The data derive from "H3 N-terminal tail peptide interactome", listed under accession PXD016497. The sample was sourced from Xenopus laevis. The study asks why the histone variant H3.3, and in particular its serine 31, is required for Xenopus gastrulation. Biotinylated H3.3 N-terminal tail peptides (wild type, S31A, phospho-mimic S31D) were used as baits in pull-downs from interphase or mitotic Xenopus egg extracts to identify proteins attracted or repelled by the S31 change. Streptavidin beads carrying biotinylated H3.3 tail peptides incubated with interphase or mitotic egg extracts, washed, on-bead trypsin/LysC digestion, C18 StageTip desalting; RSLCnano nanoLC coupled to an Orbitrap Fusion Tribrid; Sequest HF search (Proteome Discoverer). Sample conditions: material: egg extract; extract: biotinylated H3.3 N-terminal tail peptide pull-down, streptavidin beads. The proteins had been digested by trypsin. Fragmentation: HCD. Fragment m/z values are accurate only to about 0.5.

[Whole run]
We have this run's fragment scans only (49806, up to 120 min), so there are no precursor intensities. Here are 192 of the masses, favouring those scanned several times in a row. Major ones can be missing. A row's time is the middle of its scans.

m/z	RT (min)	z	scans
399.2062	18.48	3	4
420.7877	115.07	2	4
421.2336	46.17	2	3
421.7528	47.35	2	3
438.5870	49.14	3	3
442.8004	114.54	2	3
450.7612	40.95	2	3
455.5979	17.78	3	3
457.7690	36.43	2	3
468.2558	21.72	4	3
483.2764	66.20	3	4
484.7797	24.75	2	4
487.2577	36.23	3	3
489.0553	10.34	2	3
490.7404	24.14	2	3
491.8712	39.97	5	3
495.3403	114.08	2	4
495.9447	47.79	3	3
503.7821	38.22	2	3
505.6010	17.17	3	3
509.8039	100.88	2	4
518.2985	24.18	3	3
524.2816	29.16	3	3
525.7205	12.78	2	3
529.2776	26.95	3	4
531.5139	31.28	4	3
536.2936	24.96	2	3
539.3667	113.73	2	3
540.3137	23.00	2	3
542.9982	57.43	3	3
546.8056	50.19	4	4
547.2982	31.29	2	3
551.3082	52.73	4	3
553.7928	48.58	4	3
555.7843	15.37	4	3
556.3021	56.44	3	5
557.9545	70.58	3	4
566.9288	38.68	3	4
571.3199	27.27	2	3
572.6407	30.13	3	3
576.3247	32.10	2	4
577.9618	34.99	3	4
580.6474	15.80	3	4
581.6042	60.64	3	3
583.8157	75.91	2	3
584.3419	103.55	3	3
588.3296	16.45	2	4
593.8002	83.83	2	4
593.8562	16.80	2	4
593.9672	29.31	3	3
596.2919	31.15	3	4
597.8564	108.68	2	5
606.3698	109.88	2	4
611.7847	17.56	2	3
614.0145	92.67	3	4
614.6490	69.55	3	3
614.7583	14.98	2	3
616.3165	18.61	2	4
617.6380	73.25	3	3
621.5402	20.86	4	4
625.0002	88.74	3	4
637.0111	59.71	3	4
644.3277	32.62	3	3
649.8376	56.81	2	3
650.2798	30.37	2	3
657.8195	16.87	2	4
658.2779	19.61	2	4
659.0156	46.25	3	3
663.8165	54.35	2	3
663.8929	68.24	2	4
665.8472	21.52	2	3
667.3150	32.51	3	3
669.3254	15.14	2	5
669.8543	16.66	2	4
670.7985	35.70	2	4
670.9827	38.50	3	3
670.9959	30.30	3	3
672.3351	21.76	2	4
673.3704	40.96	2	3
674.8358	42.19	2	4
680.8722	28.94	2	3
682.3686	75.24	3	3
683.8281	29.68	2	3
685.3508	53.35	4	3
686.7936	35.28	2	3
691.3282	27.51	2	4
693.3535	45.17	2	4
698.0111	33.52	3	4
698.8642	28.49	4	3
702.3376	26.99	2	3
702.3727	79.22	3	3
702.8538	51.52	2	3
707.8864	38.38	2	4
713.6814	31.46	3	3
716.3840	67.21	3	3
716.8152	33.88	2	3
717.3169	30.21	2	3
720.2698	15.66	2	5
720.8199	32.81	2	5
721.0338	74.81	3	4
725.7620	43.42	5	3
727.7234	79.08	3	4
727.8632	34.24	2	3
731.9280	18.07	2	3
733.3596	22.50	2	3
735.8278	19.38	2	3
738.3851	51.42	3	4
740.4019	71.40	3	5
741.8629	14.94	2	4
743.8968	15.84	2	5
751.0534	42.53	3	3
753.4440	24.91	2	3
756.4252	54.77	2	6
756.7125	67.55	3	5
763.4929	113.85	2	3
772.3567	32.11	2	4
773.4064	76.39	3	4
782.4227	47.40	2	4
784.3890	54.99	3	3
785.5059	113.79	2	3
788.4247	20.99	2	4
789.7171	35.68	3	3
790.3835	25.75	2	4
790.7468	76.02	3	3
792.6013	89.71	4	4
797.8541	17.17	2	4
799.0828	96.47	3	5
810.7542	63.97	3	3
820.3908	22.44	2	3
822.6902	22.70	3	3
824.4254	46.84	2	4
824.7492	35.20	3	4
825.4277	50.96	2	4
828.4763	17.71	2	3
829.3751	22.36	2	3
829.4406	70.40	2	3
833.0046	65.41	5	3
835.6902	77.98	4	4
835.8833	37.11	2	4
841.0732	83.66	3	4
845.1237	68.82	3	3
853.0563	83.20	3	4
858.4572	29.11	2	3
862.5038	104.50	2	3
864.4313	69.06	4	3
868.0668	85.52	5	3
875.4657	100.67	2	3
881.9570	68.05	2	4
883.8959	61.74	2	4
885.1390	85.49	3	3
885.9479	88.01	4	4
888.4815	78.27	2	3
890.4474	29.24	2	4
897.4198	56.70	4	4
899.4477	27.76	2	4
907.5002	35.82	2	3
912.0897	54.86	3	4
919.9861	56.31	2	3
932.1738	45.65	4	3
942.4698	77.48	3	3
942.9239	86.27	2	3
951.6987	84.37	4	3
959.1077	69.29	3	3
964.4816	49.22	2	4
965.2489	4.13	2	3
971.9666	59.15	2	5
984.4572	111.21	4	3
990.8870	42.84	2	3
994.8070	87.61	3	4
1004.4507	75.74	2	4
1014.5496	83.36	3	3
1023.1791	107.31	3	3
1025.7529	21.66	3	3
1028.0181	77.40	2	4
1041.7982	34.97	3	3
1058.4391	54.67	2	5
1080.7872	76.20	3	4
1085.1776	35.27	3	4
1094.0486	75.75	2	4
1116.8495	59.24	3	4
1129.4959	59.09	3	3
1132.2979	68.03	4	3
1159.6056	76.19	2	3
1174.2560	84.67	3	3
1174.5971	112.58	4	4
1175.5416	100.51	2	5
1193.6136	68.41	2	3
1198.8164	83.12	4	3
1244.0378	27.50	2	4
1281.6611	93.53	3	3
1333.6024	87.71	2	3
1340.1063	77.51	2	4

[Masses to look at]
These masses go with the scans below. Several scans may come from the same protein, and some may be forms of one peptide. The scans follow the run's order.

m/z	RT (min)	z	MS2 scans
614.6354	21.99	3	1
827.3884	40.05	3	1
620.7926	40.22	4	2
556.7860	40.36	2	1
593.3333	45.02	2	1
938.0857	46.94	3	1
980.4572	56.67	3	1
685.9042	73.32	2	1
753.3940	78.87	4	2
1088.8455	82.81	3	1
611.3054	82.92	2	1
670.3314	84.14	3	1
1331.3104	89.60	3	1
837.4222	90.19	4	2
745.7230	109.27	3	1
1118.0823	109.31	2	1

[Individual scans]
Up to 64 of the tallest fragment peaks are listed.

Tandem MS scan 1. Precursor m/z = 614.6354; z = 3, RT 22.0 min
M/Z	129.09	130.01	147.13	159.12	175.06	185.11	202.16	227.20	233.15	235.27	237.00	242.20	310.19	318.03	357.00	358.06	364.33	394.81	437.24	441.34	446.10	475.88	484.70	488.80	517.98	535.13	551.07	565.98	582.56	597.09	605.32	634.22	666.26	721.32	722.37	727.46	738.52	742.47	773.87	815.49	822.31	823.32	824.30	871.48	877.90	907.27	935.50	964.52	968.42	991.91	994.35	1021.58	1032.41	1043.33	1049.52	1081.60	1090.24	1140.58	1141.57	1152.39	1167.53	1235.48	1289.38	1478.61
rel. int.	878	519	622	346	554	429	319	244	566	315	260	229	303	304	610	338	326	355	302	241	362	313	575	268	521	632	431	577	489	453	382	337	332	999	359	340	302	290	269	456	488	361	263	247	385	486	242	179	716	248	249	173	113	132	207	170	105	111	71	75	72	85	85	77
Top hit: SNGVIHNANITSVNMDR
Match confidence: 0.99
Close rivals: none found
Fragment matches: {"175.06": "y1", "202.16": "b2", "535.13": "y4", "634.22": "y5", "721.32": "y6", "822.31": "y7", "877.90": "y16++", "907.27": "b9", "935.50": "y8", "1032.41": "y9-NH3", "1049.52": "y9"}

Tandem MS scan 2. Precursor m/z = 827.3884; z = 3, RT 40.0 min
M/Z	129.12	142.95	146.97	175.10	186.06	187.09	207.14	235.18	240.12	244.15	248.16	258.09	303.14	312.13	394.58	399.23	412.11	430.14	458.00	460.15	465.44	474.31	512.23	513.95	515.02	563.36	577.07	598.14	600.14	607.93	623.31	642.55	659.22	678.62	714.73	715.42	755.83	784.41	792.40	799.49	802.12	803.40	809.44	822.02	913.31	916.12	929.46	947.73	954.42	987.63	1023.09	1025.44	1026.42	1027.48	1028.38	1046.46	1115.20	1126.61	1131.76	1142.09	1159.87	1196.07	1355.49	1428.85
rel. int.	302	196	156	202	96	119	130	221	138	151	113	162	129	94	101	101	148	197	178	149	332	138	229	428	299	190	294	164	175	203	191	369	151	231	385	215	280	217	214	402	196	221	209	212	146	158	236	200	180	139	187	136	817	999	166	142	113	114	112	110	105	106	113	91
Top hit: AAANHNAEEDFNAVPHSFVFHR
Match confidence: 0.99
Close rivals: none found
Fragment matches: {"142.95": "b2", "175.10": "y1", "186.06": "a3", "312.13": "y2", "465.44": "y7++", "512.23": "b10++", "513.95": "y8++", "563.36": "y9++", "642.55": "b12++", "792.40": "y6", "916.12": "y15++", "929.46": "y7", "1026.42": "y8", "1196.07": "y21-H2O++", "1355.49": "b13"}

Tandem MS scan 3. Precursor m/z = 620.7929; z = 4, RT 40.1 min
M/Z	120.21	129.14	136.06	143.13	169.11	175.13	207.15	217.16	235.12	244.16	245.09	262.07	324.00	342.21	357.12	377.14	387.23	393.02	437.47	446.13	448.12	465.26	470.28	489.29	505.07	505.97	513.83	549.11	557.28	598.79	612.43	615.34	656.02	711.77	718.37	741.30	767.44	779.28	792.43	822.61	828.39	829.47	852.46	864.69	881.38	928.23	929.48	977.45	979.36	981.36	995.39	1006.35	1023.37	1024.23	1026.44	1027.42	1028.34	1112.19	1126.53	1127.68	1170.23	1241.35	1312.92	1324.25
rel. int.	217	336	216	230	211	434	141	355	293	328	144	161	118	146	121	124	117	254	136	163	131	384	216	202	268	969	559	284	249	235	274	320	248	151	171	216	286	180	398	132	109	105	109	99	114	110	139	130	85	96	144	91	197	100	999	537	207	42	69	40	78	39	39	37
The same neutral mass as scan 2, in a different charge state and at about the same time. Shared peaks include scan 2's b2, y1, y6, y7, y8 and y8++.
Top hit: AAANHNAEEDFNAVPHSFVFHR
Match confidence: 0.99
Close rivals: none found
Fragment matches: {"120.21": "imm. F", "143.13": "b2", "175.13": "y1", "448.12": "b5-NH3", "465.26": "b5", "513.83": "y8++", "598.79": "y10++", "656.02": "y11++", "767.44": "b15-H2O++", "779.28": "b8", "792.43": "y6", "929.48": "y7", "995.39": "a10", "1006.35": "b10-NH3", "1023.37": "b10", "1024.23": "b10 M+1", "1026.44": "y8", "1027.42": "y8 M+1"}

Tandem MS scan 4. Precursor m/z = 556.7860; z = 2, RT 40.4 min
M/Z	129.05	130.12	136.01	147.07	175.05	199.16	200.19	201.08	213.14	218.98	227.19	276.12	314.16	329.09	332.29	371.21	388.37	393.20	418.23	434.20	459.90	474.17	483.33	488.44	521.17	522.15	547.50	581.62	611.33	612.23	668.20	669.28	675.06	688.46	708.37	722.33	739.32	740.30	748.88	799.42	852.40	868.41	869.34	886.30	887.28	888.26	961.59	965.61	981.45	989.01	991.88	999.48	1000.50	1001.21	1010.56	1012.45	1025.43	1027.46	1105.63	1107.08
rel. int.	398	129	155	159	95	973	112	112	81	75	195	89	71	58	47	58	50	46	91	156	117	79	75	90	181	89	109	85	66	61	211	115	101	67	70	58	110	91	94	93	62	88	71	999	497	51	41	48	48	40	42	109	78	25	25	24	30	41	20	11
Top hit: IISMFSGTEK
Match confidence: 0.99
Close rivals: none found
Fragment matches: {"129.05": "y1-H2O", "147.07": "y1", "199.16": "a2", "227.19": "b2", "276.12": "y2", "314.16": "b3", "434.20": "y4", "521.17": "y5", "668.20": "y6", "669.28": "y6 M+1", "708.37": "a7", "799.42": "y7", "868.41": "y8-H2O", "886.30": "y8", "887.28": "y8 M+1", "981.45": "y9-H2O", "999.48": "y9", "1000.50": "y9 M+1"}

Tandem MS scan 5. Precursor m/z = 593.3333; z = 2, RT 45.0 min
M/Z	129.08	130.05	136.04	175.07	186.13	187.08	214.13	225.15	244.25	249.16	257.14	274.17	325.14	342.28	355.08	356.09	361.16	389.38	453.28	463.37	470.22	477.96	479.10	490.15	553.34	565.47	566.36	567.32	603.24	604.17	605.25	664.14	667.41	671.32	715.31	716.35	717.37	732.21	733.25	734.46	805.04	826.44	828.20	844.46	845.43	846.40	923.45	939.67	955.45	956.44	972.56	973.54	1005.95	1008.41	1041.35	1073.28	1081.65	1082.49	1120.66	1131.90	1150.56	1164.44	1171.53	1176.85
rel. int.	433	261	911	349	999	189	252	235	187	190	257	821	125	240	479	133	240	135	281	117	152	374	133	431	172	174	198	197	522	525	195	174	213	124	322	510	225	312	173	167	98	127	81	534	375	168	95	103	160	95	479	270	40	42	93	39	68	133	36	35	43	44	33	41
Top hit: NVQQLITDVR
Match confidence: 0.99
Close rivals: none found
Fragment matches: {"175.07": "y1", "186.13": "a2", "214.13": "b2", "257.14": "y2-NH3", "274.17": "y2", "325.14": "b3-NH3", "342.28": "b3", "453.28": "b4-NH3", "470.22": "b4", "490.15": "y4", "566.36": "b5-NH3", "603.24": "y5", "716.35": "y6", "717.37": "y6 M+1", "826.44": "y7-H2O", "844.46": "y7", "845.43": "y7 M+1", "955.45": "y8-NH3", "956.44": "y8-NH3 M+1", "972.56": "y8", "973.54": "y8 M+1"}

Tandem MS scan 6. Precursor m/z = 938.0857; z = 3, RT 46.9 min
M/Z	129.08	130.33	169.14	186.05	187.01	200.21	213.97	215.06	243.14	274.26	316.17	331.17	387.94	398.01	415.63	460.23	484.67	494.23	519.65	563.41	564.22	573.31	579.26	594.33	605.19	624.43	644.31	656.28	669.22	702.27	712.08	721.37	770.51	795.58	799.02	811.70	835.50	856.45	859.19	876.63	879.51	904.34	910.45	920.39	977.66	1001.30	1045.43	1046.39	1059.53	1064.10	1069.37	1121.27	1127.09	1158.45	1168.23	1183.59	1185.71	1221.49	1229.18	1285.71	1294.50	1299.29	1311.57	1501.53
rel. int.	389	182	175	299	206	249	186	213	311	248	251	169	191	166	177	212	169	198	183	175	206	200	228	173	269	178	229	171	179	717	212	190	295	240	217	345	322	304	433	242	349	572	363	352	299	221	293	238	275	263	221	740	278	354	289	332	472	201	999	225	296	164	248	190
Top hit: GANLSESEAEQDGDHNITELPQACAGR
Match confidence: 0.90
Close rivals: none found
Fragment matches: {"129.08": "b2", "213.97": "y2-H2O", "215.06": "a3 or y2-NH3", "243.14": "b3", "605.19": "y6", "702.27": "y7", "859.19": "b9", "977.66": "y18++", "1045.43": "y10", "1046.39": "y10 M+1", "1121.27": "y21++", "1158.45": "y11", "1185.71": "y22++", "1229.18": "y23++", "1285.71": "y24++"}

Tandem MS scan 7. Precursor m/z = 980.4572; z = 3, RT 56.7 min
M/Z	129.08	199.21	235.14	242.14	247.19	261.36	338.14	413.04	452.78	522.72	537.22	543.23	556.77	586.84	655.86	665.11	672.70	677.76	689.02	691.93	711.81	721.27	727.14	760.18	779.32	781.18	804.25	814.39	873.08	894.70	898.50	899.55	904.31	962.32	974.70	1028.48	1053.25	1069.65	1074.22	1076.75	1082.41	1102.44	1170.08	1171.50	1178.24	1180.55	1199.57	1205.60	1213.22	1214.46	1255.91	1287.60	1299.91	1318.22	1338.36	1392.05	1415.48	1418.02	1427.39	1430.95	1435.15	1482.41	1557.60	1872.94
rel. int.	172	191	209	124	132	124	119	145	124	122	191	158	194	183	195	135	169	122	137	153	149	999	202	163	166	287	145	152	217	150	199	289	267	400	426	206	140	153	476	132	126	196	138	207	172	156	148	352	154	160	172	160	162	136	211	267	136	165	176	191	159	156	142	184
Top hit: QQDVENELKIWDPHNDQNAQGDAFK
Match confidence: 0.90
Close rivals: none found
Fragment matches: {"129.08": "y1-H2O or b2++", "537.22": "y5", "543.23": "b9++", "665.11": "y6", "672.70": "y12++", "721.27": "y13++", "779.32": "y14++", "974.70": "precursor-H2O+++", "1102.44": "b18++", "1180.55": "b10-NH3"}

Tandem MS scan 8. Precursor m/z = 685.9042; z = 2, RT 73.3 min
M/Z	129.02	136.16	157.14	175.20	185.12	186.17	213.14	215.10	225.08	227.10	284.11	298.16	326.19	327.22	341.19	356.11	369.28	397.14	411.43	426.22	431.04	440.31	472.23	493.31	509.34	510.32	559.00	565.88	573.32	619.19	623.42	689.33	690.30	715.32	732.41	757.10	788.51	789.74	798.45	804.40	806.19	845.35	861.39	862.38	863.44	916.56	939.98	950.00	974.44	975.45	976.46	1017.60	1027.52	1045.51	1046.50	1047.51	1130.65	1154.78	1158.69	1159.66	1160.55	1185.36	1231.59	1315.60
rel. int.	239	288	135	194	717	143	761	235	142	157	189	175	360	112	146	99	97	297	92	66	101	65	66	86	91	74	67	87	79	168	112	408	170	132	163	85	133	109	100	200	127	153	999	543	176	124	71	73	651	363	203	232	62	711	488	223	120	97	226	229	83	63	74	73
Top hit: VLIALGDSINSLR
Match confidence: 0.99
Close rivals: none found
Fragment matches: {"157.14": "y1-H2O", "175.20": "y1", "185.12": "a2", "213.14": "b2", "298.16": "a3", "326.19": "b3", "369.28": "a4", "397.14": "b4", "472.23": "y4-NH3", "493.31": "b5-NH3", "510.32": "b5", "689.33": "y6", "690.30": "y6 M+1", "804.40": "y7", "861.39": "y8", "862.38": "y8 M+1", "974.44": "y9", "975.45": "y9 M+1", "1027.52": "y10-H2O", "1045.51": "y10", "1046.50": "y10 M+1", "1158.69": "y11"}

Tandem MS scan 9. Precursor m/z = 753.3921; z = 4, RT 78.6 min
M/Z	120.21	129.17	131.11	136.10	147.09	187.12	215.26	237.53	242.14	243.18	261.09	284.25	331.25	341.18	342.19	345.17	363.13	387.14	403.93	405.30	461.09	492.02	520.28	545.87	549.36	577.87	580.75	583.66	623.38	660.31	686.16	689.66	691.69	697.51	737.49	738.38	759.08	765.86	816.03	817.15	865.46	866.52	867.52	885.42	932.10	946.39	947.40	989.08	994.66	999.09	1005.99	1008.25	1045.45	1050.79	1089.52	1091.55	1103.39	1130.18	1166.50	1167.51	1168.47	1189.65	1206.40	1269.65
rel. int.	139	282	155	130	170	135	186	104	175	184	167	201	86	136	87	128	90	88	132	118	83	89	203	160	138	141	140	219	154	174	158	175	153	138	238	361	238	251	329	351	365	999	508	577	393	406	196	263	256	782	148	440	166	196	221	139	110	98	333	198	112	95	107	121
Top hit: LQVEHTVTEEITDVDLVHAQIHVAEGK
Match confidence: 0.85
Close rivals: something else (0.15)
Fragment matches: {"129.17": "y1-H2O", "147.09": "y1", "187.12": "y2-NH3", "242.14": "b2", "341.18": "b3", "387.14": "y4-NH3", "623.38": "y6-NH3", "816.03": "y15++", "866.52": "y16++", "1089.52": "y10", "1166.50": "b10", "1167.51": "b10 M+1"}

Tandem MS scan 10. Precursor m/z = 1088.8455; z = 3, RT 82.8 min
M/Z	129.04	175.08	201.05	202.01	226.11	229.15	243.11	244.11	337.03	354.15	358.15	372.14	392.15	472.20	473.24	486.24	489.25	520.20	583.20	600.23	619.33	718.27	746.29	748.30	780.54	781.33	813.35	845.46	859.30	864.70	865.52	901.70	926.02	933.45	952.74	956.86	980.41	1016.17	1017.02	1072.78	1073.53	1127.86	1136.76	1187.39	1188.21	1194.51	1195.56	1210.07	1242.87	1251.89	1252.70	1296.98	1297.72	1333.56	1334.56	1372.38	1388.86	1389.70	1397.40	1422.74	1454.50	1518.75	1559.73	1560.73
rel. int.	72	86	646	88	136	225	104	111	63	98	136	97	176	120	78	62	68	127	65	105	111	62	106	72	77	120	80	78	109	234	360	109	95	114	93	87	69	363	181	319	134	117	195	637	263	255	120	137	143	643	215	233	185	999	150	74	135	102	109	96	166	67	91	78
Top hit: DIENQYETQITQIEHEVSSSGQEVQSSAK
Match confidence: 0.99
Close rivals: none found
Fragment matches: {"129.04": "y1-H2O", "201.05": "a2", "229.15": "b2", "358.15": "b3", "392.15": "y4", "472.20": "b4", "520.20": "y5", "583.20": "b5-NH3", "600.23": "b5", "619.33": "y6", "746.29": "b6-NH3", "748.30": "y7", "780.54": "y15++", "859.30": "y8-NH3", "901.70": "y17++", "933.45": "y9", "1016.17": "y19++", "1072.78": "y20++", "1136.76": "y21++", "1187.39": "y22++", "1194.51": "y12", "1195.56": "y12 M+1", "1251.89": "y23++", "1333.56": "y24++", "1397.40": "y25++", "1422.74": "y14", "1454.50": "y26++", "1518.75": "y27++", "1559.73": "y15 or b28++"}

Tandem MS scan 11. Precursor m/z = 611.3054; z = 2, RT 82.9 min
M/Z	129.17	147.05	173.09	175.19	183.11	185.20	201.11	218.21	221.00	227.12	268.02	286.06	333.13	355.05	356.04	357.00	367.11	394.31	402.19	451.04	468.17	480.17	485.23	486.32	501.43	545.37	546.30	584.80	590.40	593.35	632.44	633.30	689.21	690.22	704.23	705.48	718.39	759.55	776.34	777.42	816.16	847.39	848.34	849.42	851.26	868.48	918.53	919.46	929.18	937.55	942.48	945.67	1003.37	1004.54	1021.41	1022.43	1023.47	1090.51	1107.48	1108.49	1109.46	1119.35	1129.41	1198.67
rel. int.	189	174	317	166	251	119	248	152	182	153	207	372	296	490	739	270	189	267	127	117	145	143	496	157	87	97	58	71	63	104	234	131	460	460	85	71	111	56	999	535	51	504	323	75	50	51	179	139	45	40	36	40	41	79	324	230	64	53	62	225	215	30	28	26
Top hit: unassigned

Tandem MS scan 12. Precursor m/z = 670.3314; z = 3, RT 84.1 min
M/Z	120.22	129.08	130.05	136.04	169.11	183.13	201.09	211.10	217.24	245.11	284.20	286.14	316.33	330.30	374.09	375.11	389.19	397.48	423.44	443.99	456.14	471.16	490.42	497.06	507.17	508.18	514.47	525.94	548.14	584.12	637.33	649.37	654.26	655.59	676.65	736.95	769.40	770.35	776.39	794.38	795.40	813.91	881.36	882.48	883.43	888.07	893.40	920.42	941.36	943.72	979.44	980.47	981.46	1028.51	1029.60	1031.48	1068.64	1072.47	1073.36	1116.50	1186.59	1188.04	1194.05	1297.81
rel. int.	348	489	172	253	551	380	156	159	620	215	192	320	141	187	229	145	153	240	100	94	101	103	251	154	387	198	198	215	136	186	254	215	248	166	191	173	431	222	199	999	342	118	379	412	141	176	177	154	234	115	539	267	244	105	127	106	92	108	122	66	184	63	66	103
Top hit: LMATMFQNMFPSINVHK
Match confidence: 0.99
Close rivals: none found
Fragment matches: {"120.22": "imm. F", "129.08": "y1-H2O", "217.24": "a2", "245.11": "b2", "284.20": "y2", "471.16": "y8++", "497.06": "y4", "548.14": "b5", "776.39": "y7-H2O", "794.38": "y7", "795.40": "y7 M+1", "813.91": "b14++", "941.36": "y8", "1072.47": "y9", "1186.59": "y10"}

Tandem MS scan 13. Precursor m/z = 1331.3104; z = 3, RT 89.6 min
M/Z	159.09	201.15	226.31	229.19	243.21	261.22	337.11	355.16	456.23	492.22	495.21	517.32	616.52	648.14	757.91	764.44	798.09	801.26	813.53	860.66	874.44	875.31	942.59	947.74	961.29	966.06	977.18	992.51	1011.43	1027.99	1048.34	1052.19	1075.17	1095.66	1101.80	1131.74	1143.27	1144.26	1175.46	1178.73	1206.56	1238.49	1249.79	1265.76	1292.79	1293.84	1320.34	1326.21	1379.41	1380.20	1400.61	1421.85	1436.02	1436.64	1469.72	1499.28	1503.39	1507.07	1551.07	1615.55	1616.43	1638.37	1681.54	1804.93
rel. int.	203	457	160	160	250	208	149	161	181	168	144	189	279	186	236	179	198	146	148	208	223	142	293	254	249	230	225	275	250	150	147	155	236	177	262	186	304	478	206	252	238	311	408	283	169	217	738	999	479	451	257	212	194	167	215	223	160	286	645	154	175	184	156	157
Top hit: unassigned

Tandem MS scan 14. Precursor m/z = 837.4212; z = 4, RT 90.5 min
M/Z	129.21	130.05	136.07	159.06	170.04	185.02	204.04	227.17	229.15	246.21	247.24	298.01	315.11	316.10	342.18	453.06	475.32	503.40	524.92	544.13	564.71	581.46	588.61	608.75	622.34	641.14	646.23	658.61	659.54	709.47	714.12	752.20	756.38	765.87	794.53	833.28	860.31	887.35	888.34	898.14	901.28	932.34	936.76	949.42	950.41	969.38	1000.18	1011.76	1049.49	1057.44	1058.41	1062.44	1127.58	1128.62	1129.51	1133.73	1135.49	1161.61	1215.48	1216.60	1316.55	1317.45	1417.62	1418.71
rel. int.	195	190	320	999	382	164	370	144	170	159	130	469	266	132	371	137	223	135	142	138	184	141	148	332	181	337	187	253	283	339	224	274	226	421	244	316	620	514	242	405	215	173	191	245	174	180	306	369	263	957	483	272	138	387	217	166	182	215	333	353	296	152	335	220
Top hit: WQNNLLPSRQFGYIVLTTSAGIMDHEEAR
Match confidence: 0.99
Close rivals: none found
Fragment matches: {"136.07": "imm. Y", "159.06": "imm. W", "229.15": "y2-NH3", "246.21": "y2", "315.11": "b2", "544.13": "y15+++", "564.71": "y10++", "641.14": "y5", "709.47": "y13++", "756.38": "y6", "765.87": "y14++", "833.28": "precursor-H2O++++", "860.31": "y23+++", "887.35": "y7", "888.34": "y7 M+1", "898.14": "y24+++", "1011.76": "y27+++", "1057.44": "y9", "1058.41": "y9 M+1", "1128.62": "y10", "1129.51": "y10 M+1", "1215.48": "y11", "1316.55": "y12", "1317.45": "y12 M+1", "1417.62": "y13", "1418.71": "y13 M+1"}

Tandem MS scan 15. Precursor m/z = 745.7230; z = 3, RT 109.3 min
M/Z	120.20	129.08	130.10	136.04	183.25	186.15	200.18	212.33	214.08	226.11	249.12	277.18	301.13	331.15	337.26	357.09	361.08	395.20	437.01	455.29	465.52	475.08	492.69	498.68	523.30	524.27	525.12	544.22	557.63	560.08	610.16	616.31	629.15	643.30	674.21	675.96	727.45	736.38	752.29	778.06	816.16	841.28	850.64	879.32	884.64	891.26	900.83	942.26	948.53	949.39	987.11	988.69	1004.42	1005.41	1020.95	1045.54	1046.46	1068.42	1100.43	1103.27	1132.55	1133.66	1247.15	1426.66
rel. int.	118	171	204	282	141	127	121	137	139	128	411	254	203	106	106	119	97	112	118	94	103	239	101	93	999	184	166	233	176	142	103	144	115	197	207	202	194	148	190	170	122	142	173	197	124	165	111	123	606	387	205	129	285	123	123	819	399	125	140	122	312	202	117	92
Top hit: LYIGNLSENVSPPDLESLFK
Match confidence: 0.90
Close rivals: none found
Fragment matches: {"120.20": "imm. F", "129.08": "y1-H2O", "130.10": "y1-NH3", "136.04": "imm. Y", "249.12": "a2", "277.18": "b2", "523.30": "y9++", "544.22": "b5-NH3", "616.31": "y11++", "674.21": "b6", "736.38": "y6", "948.53": "y8", "949.39": "y8 M+1", "1004.42": "b9", "1005.41": "b9 M+1", "1045.54": "y9", "1046.46": "y9 M+1", "1132.55": "y10", "1133.66": "y10 M+1"}

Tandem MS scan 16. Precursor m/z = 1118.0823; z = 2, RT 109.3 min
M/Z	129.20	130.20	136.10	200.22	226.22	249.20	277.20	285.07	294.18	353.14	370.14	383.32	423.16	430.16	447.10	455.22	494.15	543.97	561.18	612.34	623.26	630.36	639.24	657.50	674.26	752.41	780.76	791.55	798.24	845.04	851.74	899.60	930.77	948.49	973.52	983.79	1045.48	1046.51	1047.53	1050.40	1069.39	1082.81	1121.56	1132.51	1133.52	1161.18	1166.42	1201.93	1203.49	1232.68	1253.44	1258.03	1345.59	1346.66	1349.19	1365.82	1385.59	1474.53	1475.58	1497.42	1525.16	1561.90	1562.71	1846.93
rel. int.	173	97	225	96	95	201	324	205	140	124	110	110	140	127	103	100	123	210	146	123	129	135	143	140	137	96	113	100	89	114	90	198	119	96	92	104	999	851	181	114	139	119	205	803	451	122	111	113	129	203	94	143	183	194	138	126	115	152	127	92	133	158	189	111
Same neutral mass as scan 15, at another charge and at about the same time. Recurring here: that scan's b2, b6, y8, y9 and y10.
Top hit: LYIGNLSENVSPPDLESLFK
Match confidence: 0.99
Close rivals: none found
Fragment matches: {"136.10": "imm. Y", "249.20": "a2", "277.20": "b2", "294.18": "y2", "447.10": "b4", "494.15": "y4", "561.18": "b5", "623.26": "y5", "674.26": "b6", "948.49": "y8", "1045.48": "y9", "1132.51": "y10", "1133.52": "y10 M+1", "1345.59": "y12", "1474.53": "y13", "1475.58": "y13 M+1", "1561.90": "y14", "1562.71": "y14 M+1"}

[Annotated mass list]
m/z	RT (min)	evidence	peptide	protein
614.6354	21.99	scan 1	SNGVIHNANITSVNMDR	kif2c
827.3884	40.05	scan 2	AAANHNAEEDFNAVPHSFVFHR	Ppan
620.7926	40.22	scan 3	AAANHNAEEDFNAVPHSFVFHR	Ppan
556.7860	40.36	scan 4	IISMFSGTEK	pak2.L
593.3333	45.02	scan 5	NVQQLITDVR	Ppan
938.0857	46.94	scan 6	GANLSESEAEQDGDHNITELPQACAGR	Ppan
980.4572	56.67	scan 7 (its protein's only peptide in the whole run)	QQDVENELKIWDPHNDQNAQGDAFK	snrnp70 (rests on one peptide)
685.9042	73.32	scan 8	VLIALGDSINSLR	kif2c
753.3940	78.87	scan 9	LQVEHTVTEEITDVDLVHAQIHVAEGK	Pyruvate carboxylase (A0A1L8GCZ4)
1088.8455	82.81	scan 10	DIENQYETQITQIEHEVSSSGQEVQSSAK	KRT9 of Homo sapiens (or a close relative), a contaminant
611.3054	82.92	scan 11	unknown	-
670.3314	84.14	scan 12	LMATMFQNMFPSINVHK	Ppan
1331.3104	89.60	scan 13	unknown	-
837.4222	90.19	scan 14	WQNNLLPSRQFGYIVLTTSAGIMDHEEAR	Small ribosomal subunit protein uS8 (A0A974BV97)
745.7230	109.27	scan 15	LYIGNLSENVSPPDLESLFK	igf2bp3-b
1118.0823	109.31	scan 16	LYIGNLSENVSPPDLESLFK	igf2bp3-b

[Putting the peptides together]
- Scans 1 and 8: 2 peptides of Kinesin-like protein KIF2C (kif2c, Q91636). These scans cover residues 20-36 and 697-709 of its 730 residues.
- Scans 2, 3, 5, 6 and 12: 4 peptides of Ppan protein (Ppan, Q7ZXC5). These scans cover residues 20-41, 47-56, 160-176 and 239-265 of its 655 residues.